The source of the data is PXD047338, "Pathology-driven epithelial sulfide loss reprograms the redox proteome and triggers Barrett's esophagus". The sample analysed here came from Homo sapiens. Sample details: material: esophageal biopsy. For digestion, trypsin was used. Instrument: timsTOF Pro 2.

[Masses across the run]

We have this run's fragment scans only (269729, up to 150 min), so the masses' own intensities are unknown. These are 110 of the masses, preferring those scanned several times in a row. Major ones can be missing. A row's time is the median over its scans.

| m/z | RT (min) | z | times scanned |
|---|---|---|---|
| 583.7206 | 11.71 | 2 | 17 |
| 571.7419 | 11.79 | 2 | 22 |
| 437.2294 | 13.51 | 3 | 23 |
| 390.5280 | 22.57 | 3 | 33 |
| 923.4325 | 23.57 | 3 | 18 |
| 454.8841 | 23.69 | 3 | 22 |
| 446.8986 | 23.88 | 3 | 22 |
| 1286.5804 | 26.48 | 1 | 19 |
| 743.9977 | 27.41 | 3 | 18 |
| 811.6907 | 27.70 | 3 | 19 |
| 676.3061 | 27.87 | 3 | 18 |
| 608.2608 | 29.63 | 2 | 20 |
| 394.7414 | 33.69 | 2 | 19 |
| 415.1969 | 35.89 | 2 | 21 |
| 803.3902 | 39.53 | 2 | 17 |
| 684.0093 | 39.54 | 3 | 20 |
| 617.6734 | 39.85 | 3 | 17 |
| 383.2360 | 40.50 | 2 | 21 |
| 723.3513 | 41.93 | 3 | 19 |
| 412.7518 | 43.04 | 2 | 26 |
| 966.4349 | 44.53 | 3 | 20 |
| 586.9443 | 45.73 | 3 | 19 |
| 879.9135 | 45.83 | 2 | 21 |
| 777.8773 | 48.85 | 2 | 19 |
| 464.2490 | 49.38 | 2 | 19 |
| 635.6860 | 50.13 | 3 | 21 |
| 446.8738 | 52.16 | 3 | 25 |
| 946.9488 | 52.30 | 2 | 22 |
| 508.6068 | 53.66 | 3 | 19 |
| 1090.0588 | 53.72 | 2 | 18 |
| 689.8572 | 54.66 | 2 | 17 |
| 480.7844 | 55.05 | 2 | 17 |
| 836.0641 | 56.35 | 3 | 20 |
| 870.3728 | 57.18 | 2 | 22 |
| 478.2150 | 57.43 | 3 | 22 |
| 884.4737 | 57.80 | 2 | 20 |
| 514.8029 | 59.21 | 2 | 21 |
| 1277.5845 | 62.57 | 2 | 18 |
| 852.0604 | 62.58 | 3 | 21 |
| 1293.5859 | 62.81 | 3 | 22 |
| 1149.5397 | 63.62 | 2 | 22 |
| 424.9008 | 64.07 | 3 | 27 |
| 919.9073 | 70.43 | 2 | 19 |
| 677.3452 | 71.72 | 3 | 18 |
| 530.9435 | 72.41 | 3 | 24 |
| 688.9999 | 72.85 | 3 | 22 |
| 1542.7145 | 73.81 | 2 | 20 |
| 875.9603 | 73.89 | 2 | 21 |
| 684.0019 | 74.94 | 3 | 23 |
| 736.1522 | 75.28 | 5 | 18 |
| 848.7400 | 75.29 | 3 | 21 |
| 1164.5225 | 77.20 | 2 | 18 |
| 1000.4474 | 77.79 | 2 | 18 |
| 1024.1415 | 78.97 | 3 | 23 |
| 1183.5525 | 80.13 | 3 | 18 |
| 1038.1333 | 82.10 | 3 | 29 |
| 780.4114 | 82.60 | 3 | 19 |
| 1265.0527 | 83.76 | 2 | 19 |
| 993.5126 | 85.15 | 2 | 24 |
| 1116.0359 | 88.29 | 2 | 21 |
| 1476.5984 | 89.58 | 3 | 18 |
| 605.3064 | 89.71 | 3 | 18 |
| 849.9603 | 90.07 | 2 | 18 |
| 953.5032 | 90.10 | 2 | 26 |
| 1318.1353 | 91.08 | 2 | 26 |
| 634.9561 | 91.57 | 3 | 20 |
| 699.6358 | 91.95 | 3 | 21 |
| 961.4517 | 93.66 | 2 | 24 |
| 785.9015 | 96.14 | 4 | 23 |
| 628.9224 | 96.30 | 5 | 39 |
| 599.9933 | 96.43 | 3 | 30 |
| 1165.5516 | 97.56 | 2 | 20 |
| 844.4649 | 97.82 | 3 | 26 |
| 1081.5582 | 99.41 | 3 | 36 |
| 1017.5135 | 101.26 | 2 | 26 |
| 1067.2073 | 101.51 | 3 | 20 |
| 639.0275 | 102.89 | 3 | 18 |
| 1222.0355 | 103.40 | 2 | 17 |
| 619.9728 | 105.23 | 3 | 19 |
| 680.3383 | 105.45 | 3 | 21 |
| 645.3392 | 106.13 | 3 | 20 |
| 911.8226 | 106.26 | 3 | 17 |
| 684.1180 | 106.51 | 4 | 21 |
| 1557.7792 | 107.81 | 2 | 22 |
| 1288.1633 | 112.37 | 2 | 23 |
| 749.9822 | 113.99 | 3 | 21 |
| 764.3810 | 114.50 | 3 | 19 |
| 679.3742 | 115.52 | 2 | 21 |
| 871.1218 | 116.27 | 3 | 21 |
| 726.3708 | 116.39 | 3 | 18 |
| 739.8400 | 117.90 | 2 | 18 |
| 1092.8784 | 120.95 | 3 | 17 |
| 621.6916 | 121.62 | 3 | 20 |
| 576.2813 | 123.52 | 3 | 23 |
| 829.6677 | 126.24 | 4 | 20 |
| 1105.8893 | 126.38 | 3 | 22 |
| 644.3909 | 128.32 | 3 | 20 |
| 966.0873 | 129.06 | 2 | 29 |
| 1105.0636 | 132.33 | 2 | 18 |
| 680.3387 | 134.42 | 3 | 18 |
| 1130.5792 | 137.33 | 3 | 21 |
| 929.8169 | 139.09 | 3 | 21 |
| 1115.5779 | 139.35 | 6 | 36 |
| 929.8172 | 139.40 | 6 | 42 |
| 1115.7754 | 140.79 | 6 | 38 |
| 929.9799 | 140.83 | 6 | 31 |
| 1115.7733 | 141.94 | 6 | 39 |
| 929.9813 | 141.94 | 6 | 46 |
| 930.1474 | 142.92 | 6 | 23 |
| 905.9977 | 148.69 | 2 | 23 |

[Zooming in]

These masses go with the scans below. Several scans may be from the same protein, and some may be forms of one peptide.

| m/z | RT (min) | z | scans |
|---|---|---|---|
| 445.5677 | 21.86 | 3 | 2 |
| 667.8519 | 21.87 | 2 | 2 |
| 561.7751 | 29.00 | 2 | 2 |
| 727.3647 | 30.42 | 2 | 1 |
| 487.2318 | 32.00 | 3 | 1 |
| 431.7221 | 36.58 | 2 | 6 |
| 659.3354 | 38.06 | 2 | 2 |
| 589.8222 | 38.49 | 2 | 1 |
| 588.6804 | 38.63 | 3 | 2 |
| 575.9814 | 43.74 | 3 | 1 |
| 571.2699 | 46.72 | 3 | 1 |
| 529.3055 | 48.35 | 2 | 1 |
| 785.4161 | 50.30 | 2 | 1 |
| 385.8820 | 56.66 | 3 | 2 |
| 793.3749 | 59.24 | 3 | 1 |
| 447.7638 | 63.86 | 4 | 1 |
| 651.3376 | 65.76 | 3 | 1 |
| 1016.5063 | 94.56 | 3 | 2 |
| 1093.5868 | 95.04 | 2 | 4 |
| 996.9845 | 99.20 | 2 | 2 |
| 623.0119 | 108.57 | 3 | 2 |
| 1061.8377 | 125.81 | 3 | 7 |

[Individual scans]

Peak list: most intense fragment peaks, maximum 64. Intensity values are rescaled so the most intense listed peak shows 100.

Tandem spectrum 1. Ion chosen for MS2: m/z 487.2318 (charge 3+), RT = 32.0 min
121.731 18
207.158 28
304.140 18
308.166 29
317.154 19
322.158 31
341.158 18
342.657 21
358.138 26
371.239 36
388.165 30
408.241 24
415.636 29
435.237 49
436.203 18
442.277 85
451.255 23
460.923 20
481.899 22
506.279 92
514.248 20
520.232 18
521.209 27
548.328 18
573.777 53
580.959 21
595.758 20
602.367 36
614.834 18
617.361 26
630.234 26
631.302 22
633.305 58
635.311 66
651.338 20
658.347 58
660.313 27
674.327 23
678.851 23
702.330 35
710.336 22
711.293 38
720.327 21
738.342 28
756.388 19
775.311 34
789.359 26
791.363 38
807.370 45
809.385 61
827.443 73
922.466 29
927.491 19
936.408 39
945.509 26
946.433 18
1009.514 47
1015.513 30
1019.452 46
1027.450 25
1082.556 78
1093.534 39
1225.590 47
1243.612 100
Rank 1: SEPHSLSSEALM[Oxidation]R 99%
Labelled peaks:
* 317.154 = b6-18^2
* 322.158 = y2
* 371.239 = y3-64
* 435.237 = y3
* 442.277 = y4-64
* 506.279 = y4
* 573.777 = y10^2
* 633.305 = b6-18
* 635.311 = y5
* 720.327 = b7-18
* 738.342 = b7
* 791.363 = y7-18
* 807.370 = b8-18
* 809.385 = y7
* 922.466 = y8
* 936.408 = b9-18
* 1009.514 = y9
* 1082.556 = y10-64
* 1225.590 = y11-18
* 1243.612 = y11

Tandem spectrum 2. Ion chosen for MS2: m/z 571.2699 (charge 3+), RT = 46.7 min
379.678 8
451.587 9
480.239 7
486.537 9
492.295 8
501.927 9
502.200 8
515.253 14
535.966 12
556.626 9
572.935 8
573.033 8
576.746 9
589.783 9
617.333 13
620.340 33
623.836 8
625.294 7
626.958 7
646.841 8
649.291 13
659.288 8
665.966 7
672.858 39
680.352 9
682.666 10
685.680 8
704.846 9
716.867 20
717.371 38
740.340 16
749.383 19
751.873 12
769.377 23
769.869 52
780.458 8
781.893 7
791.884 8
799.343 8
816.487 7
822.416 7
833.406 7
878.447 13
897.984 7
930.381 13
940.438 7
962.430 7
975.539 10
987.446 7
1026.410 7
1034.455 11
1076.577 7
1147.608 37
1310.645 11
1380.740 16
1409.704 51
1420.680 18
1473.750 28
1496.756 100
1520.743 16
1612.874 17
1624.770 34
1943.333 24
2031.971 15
Rank 1: SSENM[Oxidation]IREEQFLGR 99%
Labelled peaks:
* 492.295 = y4
* 620.340 = y5
* 704.846 = y11^2
* 749.383 = y6
* 769.377 = y12^2
* 878.447 = y7
* 1147.608 = y9
* 1520.743 = y12-17
* 1624.770 = y13

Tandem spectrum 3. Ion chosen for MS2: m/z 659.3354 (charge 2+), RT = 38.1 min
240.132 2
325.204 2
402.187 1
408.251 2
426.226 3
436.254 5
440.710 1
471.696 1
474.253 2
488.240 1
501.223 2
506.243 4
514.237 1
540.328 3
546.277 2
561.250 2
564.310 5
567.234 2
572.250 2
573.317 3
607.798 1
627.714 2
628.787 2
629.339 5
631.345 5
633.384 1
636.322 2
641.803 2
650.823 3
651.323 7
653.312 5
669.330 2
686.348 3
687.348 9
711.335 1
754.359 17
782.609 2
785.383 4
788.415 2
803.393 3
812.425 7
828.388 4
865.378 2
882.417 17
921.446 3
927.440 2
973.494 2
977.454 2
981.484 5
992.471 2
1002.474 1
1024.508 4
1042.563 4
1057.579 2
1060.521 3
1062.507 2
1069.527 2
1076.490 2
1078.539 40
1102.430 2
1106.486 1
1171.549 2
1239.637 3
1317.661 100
Rank 1: [Gln->pyro-Glu]-QKPVQTFTEEK 99%
Labelled peaks:
* 240.132 = b2
* 436.254 = b4
* 506.243 = y4
* 564.310 = b5
* 650.823 = precursor-17^2
* 653.312 = y5
* 754.359 = y6
* 812.425 = b7
* 882.417 = y7
* 981.484 = y8
* 1024.508 = b9-18
* 1060.521 = y9-18
* 1078.539 = y9
* 1171.549 = b10
* 1317.661 = precursor

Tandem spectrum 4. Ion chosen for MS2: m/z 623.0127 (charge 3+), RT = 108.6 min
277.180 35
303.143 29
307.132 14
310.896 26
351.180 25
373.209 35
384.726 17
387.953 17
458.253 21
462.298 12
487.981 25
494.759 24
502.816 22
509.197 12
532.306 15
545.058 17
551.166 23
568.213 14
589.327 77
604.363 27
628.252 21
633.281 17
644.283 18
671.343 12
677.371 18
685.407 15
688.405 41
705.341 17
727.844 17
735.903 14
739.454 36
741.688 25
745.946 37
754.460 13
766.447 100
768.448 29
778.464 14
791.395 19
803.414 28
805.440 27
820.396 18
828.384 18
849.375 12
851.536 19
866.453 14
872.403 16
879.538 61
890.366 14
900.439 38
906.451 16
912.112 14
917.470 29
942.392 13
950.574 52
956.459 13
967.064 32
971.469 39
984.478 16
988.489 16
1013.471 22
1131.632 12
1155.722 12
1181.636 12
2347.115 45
Rank 1: KLTFLYLANDVIQNSK 90%
Labelled peaks:
* 494.759 = y9^2
* 589.327 = y5
* 688.405 = y6
* 766.447 = b6
* 803.414 = y7
* 851.536 = a7
* 879.538 = b7
* 900.439 = y8-17
* 917.470 = y8
* 950.574 = b8
* 971.469 = y9-17
* 988.489 = y9

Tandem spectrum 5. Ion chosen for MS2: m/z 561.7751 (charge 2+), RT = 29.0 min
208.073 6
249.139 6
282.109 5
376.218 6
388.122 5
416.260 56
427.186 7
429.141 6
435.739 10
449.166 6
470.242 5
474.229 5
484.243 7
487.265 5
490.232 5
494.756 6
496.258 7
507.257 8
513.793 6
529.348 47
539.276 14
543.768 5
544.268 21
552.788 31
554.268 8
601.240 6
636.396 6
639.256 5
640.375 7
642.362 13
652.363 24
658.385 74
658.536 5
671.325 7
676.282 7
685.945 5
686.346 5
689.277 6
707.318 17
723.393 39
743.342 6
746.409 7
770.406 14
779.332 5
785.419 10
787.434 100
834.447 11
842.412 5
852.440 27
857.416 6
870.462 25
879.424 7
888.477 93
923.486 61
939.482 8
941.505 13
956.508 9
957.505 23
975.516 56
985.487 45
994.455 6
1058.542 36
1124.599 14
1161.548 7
Rank 1: M[Oxidation]STEEIIQR 99%
Labelled peaks:
* 416.260 = y3
* 435.739 = y7-18^2
* 529.348 = y4
* 640.375 = y5-18
* 658.385 = y5
* 689.277 = b6-18
* 770.406 = y6-17
* 787.434 = y6
* 870.462 = y7-18
* 888.477 = y7
* 957.505 = y8-18
* 975.516 = y8

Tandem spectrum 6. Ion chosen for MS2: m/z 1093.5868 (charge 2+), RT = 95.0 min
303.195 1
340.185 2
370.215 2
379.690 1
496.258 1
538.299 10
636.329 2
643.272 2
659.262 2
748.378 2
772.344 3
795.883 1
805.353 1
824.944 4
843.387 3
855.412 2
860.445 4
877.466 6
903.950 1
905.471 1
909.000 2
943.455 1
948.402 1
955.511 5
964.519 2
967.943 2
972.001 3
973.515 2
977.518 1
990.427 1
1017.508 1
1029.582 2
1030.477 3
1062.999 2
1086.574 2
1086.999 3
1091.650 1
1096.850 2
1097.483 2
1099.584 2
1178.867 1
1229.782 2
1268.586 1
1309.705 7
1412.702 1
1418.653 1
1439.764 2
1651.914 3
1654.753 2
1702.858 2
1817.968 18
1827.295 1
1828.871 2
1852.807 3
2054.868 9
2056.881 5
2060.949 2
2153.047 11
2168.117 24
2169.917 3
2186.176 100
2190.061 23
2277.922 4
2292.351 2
Rank 1: QLQPAPLEPLGSPDAGLGAAVGK 90%
Labelled peaks:
* 370.215 = b3
* 538.299 = b5
* 824.944 = y18^2
* 860.445 = b8-17
* 877.466 = b8
* 909.000 = y20^2
* 955.511 = y11
* 964.519 = y21-17^2
* 1029.582 = y22^2
* 1099.584 = y13
* 1309.705 = y15
* 2186.176 = precursor

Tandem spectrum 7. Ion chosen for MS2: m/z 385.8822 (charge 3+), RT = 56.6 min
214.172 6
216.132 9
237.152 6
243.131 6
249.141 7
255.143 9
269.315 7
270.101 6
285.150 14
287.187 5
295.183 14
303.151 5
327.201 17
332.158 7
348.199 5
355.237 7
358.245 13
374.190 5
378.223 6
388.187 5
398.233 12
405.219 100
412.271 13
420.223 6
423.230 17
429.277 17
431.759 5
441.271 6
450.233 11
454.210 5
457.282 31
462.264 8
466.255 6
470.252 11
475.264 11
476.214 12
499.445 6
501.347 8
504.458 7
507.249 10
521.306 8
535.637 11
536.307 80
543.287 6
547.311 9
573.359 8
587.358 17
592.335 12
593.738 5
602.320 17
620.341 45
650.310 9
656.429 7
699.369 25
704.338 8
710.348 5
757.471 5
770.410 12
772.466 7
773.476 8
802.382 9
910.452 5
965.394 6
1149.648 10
Rank 1: SKGIAYIEFK 99%
Labelled peaks:
* 216.132 = b2
* 255.143 = b3-18
* 405.219 = y3-18
* 423.230 = y3
* 457.282 = b5
* 536.307 = y4
* 602.320 = b6-18
* 620.341 = b6
* 699.369 = y5
* 770.410 = y6

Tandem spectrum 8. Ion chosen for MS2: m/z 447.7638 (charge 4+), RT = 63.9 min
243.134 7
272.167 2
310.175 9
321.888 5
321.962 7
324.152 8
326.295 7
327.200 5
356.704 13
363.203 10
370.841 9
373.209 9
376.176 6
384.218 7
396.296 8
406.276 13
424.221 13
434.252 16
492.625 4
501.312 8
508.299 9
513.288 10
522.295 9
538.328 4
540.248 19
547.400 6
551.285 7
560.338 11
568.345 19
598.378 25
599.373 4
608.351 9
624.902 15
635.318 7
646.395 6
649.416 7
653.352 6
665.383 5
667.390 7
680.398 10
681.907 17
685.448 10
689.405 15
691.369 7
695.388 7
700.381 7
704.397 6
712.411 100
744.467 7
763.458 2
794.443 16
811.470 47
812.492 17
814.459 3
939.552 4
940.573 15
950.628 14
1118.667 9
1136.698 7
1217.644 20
Rank 1: LEAPELPVKVNPTKPR 99%
Labelled peaks:
* 243.134 = b2
* 272.167 = y2
* 327.200 = internal-PTK
* 356.704 = y6^2
* 501.312 = y4
* 568.345 = y10^2
* 598.378 = y5
* 624.902 = y11^2
* 653.352 = b6
* 680.398 = y12-18^2
* 689.405 = y12^2
* 695.388 = y6-17
* 712.411 = y6
* 794.443 = y7-17
* 811.470 = y7
* 1118.667 = y10-17

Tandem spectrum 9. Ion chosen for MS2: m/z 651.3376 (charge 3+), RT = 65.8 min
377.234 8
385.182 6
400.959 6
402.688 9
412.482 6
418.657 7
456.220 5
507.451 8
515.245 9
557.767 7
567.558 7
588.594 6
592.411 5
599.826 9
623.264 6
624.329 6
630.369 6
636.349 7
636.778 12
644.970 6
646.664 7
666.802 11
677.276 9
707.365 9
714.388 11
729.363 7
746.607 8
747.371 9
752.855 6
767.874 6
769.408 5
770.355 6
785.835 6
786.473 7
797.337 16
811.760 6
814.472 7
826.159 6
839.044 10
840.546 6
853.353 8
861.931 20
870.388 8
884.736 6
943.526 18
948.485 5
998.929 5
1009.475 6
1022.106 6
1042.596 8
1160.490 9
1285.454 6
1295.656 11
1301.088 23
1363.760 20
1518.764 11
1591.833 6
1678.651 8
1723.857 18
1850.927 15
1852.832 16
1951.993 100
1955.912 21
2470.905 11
Rank 1: TKEN[Deamidated]DAHLVEVNLNNIK 80%
Labelled peaks:
* 797.337 = b7
* 814.472 = y7
* 861.931 = y15^2
* 943.526 = y8
* 1009.475 = b9
* 1042.596 = y9
* 1363.760 = y12
* 1850.927 = y16
* 1951.993 = precursor

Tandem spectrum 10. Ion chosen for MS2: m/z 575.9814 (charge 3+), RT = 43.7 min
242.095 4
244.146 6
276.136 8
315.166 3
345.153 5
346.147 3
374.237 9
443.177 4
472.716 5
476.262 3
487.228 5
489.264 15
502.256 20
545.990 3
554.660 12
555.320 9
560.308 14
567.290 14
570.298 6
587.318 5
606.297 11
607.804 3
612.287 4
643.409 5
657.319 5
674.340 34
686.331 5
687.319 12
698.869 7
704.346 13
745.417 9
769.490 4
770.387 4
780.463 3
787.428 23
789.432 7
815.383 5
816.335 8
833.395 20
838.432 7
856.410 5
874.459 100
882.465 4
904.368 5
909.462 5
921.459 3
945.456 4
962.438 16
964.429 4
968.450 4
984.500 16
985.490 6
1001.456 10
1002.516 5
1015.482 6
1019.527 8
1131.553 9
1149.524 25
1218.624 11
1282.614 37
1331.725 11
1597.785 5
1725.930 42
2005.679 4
Rank 1: RLLGM[Oxidation]ETEHQALLAK 90%
Labelled peaks:
* 570.298 = y10^2
* 587.318 = b5
* 606.297 = b10^2
* 643.409 = y6
* 780.463 = y7
* 882.465 = b8-64
* 1282.614 = b11
* 1725.930 = precursor
Likely co-fragmented peptide: FQSLNADINK (2+, m/z 575.30): y3 374.237, y4 489.264, y6 674.340, y7 787.428, y8 874.459, y9 1002.516

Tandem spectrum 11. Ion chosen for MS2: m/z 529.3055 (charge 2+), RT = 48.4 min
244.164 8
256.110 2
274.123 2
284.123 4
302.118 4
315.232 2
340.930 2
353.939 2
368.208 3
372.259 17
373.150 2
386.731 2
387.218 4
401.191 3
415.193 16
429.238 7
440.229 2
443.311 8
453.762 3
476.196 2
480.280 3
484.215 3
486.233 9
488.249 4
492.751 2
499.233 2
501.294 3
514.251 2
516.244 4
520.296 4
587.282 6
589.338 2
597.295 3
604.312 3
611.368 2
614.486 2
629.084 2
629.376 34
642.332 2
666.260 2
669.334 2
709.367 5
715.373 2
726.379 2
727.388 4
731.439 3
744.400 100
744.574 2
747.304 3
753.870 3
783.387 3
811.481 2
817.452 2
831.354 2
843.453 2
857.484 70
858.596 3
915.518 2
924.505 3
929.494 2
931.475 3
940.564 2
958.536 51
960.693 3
Rank 1: VTLDWAKPK 99%
Labelled peaks:
* 244.164 = y2
* 372.259 = y3
* 373.150 = internal-DWA
* 415.193 = internal-LDW
* 429.238 = b4
* 486.233 = internal-LDWA
* 516.244 = internal-TLDW
* 520.296 = precursor-18^2
* 597.295 = b5-18
* 629.376 = y5
* 726.379 = y6-18
* 744.400 = y6
* 857.484 = y7
* 958.536 = y8

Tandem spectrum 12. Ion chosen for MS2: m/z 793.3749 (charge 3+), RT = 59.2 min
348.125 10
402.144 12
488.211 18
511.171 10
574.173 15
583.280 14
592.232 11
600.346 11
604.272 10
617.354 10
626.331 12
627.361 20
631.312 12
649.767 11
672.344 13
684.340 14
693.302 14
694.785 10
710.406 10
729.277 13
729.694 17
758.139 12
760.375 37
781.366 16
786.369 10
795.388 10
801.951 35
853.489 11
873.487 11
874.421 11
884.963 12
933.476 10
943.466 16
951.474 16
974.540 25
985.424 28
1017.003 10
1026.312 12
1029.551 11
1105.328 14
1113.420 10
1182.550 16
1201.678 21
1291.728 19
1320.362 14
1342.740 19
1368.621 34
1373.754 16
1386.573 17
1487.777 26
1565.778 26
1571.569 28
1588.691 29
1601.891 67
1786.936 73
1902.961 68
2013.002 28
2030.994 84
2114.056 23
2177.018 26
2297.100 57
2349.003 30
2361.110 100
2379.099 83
Rank 1: EAM[Oxidation]EDGEIDGNKVTLDW[Oxidation]AKPK 30%; alternatively EAM[Oxidation]EDGEIDGNKVTLDWAKP[Oxidation]K 10%
The site of the modification is ambiguous.
Labelled peaks for the leading candidate:
* 348.125 = b3
* 574.173 = b5-18
* 873.487 = y7
* 884.963 = y16-18^2
* 951.474 = y17^2
* 974.540 = y8
* 1201.678 = y10
* 1386.573 = b13-18
* 1487.777 = y13
* 1786.936 = y16
* 2013.002 = y18-18
* 2030.994 = y18

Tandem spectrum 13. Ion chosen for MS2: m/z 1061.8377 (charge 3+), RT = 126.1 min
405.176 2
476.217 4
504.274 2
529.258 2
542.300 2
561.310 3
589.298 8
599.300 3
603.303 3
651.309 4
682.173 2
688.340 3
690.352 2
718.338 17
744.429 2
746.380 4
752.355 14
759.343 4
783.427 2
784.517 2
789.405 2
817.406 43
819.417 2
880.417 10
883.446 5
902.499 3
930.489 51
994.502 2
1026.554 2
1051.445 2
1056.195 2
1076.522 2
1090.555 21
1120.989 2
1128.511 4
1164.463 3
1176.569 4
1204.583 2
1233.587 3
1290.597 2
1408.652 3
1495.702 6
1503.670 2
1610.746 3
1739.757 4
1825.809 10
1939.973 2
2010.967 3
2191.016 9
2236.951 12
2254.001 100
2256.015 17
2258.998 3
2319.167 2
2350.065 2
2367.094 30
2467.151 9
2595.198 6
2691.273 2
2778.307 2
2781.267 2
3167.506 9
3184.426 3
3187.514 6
Rank 1: AFADALEVIPMALSENSGM[Dioxidation]NPIQTM[Oxidation]TEVR 80%; alternatively AFADALEVIPM[Dioxidation]ALSENSGMNPIQTM[Oxidation]TEVR 10%
The site of the modification is ambiguous.
Labelled peaks for the leading candidate:
* 405.176 = b4
* 476.217 = b5
* 504.274 = y4
* 589.298 = b6
* 651.309 = y5
* 718.338 = b7
* 752.355 = y6
* 817.406 = b8
* 880.417 = y7
* 902.499 = a9
* 930.489 = b9
* 1026.554 = y9-64
* 1090.555 = y9
* 1204.583 = y10
* 1233.587 = y22^2
* 2191.016 = b21
* 2236.951 = y20-17
* 2254.001 = y20
* 2350.065 = y21-17
* 2367.094 = y21
* 2595.198 = y23
* 2691.273 = y24-17
* 2781.267 = b26

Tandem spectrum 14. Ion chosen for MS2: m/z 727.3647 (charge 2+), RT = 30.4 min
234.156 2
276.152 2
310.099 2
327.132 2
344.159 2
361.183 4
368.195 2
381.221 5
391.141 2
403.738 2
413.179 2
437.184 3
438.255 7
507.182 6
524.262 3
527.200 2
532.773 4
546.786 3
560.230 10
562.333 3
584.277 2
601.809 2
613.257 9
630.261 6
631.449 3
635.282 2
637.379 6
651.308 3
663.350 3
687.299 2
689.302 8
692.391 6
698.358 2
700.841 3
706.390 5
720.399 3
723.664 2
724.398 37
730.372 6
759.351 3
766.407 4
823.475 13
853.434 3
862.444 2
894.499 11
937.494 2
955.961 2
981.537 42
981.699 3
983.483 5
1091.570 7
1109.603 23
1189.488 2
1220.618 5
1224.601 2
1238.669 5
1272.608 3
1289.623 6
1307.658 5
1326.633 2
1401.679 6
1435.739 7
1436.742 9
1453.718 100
Rank 1: [Acetyl]-SSQQSAVSAKGFSK 90%
Labelled peaks:
* 327.132 = b3-18
* 344.159 = internal-SQQ
* 546.786 = y11-17^2
* 560.230 = b5
* 613.257 = b6-18
* 637.379 = y6
* 706.390 = y7-18
* 724.398 = y7
* 823.475 = y8
* 894.499 = y9
* 981.537 = y10
* 1091.570 = y11-18
* 1109.603 = y11
* 1220.618 = y12-17
* 1289.623 = b13-18
* 1307.658 = y13-17

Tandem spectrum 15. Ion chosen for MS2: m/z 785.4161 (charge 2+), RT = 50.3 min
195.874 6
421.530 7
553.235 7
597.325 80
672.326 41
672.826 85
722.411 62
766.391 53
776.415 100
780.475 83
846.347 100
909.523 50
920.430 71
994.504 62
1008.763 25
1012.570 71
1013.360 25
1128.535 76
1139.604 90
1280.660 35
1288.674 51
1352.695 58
Rank 1: LLGM[Oxidation]ETEHQALLAK 90%
Labelled peaks:
* 597.325 = b6-64
* 672.326 = y12^2
* 776.415 = precursor-18^2
* 780.475 = y7
* 909.523 = y8
* 1139.604 = y10
* 1352.695 = b12

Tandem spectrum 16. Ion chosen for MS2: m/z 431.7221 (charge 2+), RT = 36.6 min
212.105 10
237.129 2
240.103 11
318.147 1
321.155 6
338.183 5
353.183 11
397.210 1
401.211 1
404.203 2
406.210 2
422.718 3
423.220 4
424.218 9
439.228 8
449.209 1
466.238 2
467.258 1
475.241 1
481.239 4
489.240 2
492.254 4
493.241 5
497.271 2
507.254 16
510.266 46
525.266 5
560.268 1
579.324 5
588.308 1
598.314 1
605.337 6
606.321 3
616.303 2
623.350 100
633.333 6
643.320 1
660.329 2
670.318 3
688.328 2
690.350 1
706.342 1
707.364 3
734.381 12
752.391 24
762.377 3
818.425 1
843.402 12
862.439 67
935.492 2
Rank 1: ASPPATYR 95%
Labelled peaks:
* 321.155 = y2-17
* 338.183 = y2
* 353.183 = b4
* 406.210 = b5-18
* 422.718 = precursor-18^2
* 424.218 = b5
* 439.228 = y3
* 492.254 = y4-18
* 493.241 = y4-17
* 497.271 = a6
* 507.254 = b6-18
* 510.266 = y4
* 525.266 = b6
* 660.329 = a7
* 670.318 = b7-18
* 688.328 = b7
* 862.439 = precursor

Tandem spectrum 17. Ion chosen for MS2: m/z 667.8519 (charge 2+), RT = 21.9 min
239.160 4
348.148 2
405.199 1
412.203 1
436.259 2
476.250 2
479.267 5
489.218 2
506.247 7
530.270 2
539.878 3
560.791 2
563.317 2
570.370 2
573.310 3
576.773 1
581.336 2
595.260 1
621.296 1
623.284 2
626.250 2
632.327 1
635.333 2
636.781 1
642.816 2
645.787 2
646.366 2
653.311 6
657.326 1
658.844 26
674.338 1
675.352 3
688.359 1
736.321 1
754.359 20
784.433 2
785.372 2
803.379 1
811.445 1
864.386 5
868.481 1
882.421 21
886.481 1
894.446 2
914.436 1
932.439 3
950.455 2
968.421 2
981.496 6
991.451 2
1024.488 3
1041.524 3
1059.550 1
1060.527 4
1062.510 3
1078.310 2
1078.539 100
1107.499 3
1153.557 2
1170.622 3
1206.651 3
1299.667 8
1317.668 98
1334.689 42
Relative to scan 3, this peptide measures about 17.03 Da heavier. Recurring here: that scan's y4, y5, y6, y7, y8 and y9. Shifted by that mass: scan 3's b5 to 581.336.
Rank 1: QKPVQTFTEEK 99%
Labelled peaks:
* 405.199 = y3
* 436.259 = b4-17
* 476.250 = internal-VQTF
* 489.218 = y4-17
* 506.247 = y4
* 530.270 = b9^2
* 581.336 = b5
* 653.311 = y5
* 658.844 = precursor-18^2
* 754.359 = y6
* 811.445 = b7-18
* 882.421 = y7
* 981.496 = y8
* 1041.524 = b9-18
* 1059.550 = b9
* 1060.527 = y9-18
* 1078.539 = y9
* 1206.651 = y10
* 1334.689 = precursor

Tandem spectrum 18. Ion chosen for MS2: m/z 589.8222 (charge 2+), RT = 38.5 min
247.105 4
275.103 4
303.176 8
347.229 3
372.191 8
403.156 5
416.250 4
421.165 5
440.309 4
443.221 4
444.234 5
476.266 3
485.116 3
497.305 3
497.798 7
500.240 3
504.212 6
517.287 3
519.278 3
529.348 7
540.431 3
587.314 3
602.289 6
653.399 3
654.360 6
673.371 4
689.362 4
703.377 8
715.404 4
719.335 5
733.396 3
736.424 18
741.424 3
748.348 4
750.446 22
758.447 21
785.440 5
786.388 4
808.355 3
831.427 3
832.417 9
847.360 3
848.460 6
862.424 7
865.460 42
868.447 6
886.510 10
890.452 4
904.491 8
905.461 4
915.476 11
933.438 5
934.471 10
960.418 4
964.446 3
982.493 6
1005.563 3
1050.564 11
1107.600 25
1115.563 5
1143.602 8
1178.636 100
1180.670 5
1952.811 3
Rank 1: AGGKEFLETVK 99%
Labelled peaks:
* 347.229 = y3
* 443.221 = b5
* 476.266 = y4
* 517.287 = y9-17^2
* 703.377 = b7
* 736.424 = y6
* 832.417 = b8
* 865.460 = y7
* 1050.564 = y9
* 1107.600 = y10
* 1178.636 = precursor

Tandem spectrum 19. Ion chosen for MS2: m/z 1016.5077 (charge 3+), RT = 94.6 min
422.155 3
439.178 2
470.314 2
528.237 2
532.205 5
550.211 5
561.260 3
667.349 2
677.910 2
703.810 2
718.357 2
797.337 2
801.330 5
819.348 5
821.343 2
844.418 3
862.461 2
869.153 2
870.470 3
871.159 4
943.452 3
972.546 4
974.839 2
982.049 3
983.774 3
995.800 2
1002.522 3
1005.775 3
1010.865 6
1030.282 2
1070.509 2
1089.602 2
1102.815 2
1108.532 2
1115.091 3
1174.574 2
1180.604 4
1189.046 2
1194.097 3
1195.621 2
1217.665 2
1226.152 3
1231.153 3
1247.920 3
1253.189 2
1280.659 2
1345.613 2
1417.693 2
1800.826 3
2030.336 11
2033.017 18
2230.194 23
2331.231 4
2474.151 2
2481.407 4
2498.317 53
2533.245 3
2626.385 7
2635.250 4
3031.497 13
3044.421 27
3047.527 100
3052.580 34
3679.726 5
Rank 1: EEYQPATPGLGM[Oxidation]FVEVKDPEDKVILAR 60%
Labelled peaks:
* 422.155 = b3
* 532.205 = b4-18
* 550.211 = b4
* 801.330 = b7-18
* 819.348 = b7
* 1115.091 = y20^2
* 2498.317 = y23
* 2626.385 = y24
* 3047.527 = precursor

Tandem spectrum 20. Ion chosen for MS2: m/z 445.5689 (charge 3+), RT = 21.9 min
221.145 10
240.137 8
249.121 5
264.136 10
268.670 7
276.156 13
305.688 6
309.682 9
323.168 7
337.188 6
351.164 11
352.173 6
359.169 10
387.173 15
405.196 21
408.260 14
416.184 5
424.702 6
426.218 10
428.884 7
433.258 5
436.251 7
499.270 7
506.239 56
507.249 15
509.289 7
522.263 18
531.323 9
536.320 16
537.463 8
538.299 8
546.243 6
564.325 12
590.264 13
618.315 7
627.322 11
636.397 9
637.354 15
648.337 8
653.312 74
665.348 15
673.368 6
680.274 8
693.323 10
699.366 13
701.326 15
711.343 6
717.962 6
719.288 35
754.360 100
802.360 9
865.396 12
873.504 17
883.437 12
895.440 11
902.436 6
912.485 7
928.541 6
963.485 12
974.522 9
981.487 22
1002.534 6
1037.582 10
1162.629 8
Same neutral mass as scan 17, at another charge and at about the same time. Shared peaks include that scan's y3, y4, y5, y6 and y8.
Rank 1: QKPVQTFTEEK 99%
Labelled peaks:
* 240.137 = b2-17
* 249.121 = internal-TF
* 276.156 = y2
* 337.188 = b3-17
* 405.196 = y3
* 436.251 = b4-17
* 506.239 = y4
* 653.312 = y5
* 754.360 = y6
* 865.396 = y7-17
* 912.485 = b8-18
* 963.485 = y8-18
* 981.487 = y8

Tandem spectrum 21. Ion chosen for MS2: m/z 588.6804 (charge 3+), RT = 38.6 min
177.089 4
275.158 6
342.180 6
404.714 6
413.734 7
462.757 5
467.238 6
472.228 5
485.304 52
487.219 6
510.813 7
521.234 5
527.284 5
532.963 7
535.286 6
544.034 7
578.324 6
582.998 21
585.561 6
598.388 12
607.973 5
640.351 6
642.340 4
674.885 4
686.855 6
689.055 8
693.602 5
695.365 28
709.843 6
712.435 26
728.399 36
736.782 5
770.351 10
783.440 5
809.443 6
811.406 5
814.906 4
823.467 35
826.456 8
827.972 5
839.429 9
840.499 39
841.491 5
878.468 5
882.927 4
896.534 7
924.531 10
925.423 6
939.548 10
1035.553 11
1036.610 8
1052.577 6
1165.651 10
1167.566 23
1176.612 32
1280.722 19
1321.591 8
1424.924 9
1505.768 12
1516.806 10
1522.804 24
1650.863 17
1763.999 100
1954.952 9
Rank 1: LKDKNEPVQNLPIQK 90%
Labelled peaks:
* 404.714 = b7-17^2
* 462.757 = b8^2
* 485.304 = b4
* 582.998 = precursor-17^3
* 598.388 = y5
* 640.351 = b11^2
* 712.435 = y6
* 728.399 = b6
* 809.443 = b14^2
* 823.467 = y7-17
* 840.499 = y7
* 924.531 = b8
* 939.548 = y8
* 1035.553 = b9-17
* 1036.610 = y9
* 1052.577 = b9
* 1165.651 = y10
* 1505.768 = y13-17
* 1522.804 = y13
* 1763.999 = precursor

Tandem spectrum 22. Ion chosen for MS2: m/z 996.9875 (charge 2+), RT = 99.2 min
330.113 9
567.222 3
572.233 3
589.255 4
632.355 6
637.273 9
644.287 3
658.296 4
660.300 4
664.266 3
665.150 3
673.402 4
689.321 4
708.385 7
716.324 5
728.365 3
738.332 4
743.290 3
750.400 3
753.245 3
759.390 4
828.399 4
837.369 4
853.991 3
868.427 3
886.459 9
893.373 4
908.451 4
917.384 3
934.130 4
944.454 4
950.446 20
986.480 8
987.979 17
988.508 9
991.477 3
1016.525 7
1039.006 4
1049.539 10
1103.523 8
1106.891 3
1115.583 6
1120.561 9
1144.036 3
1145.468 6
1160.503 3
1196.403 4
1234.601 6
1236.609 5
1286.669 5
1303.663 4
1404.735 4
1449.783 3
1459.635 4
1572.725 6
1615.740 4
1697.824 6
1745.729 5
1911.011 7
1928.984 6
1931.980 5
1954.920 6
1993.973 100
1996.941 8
Rank 1: QM[Oxidation]AEIAVNAVLTVADM[Oxidation]ER 98%
Labelled peaks:
* 330.113 = b3-17
* 572.233 = b5-17
* 589.255 = b5
* 637.273 = y5
* 660.300 = b6
* 750.400 = y14-18^2
* 759.390 = y14^2
* 837.369 = y7
* 886.459 = y8-64
* 944.454 = b9
* 950.446 = y8
* 987.979 = precursor-18^2
* 1049.539 = y9
* 1103.523 = y10-17
* 1120.561 = y10
* 1234.601 = y11
* 1404.735 = y13

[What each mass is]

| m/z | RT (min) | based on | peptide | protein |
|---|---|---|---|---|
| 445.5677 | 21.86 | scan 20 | QKPVQTFTEEK | TMOD3 |
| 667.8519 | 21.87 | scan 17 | QKPVQTFTEEK | TMOD3 |
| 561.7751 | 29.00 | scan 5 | M[Oxidation]STEEIIQR | PSMC3 |
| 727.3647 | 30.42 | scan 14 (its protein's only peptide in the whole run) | [Acetyl]-SSQQSAVSAKGFSK | CRCT1 (rests on one peptide) |
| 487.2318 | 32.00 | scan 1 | SEPHSLSSEALM[Oxidation]R | DIABLO |
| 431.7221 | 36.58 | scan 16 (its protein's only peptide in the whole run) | ASPPATYR | CNTN2 (rests on one peptide) |
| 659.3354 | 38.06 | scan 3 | [Gln->pyro-Glu]-QKPVQTFTEEK | TMOD3 |
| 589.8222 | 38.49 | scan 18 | AGGKEFLETVK | MACROH2A2 |
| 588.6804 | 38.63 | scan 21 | LKDKNEPVQNLPIQK | PLD1 |
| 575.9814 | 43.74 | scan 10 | RLLGM[Oxidation]ETEHQALLAK | TUFT1 |
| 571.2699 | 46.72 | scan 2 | SSENM[Oxidation]IREEQFLGR | PLD1 |
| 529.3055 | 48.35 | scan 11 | VTLDWAKPK | NCL |
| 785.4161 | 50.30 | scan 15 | LLGM[Oxidation]ETEHQALLAK | TUFT1 |
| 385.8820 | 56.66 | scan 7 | SKGIAYIEFK | NCL |
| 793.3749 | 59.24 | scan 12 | EAM[Oxidation]EDGEIDGNKVTLDW[Oxidation]AKPK (only a guess) | NCL, if the peptide is right |
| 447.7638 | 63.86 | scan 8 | LEAPELPVKVNPTKPR | SELENOH |
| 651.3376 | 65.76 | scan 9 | TKEN[Deamidated]DAHLVEVNLNNIK (uncertain) | TMOD3, if the peptide is right |
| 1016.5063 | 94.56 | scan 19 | EEYQPATPGLGM[Oxidation]FVEVKDPEDKVILAR (uncertain) | TMED9, if the peptide is right |
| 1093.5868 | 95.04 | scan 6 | QLQPAPLEPLGSPDAGLGAAVGK | SNX4 |
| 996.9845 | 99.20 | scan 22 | QM[Oxidation]AEIAVNAVLTVADM[Oxidation]ER | CCT5 |
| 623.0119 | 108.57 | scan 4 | KLTFLYLANDVIQNSK | RPRD1B (or a close relative) |
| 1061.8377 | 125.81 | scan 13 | AFADALEVIPMALSENSGM[Dioxidation]NPIQTM[Oxidation]TEVR (site uncertain) | CCT5 |

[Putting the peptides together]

- Scans 2 and 21: 2 peptides of Phospholipase D1 (PLD1, Q13393). These scans cover residues 166-179 and 525-539 of its 1074 residues.
- Scans 7 and 11: 2 peptides of Nucleolin (NCL, P19338). These scans cover residues 428-437 and 640-648 of its 710 residues. Scan 12 may belong here too.
- Scans 10 and 15: 2 peptides of Tuftelin (TUFT1, Q9NNX1). These scans cover residues 235-249 of its 390 residues.
- Scans 13 and 22: 2 peptides of T-complex protein 1 subunit epsilon (CCT5, P48643). These scans cover residues 184-201 and 450-478 of its 541 residues.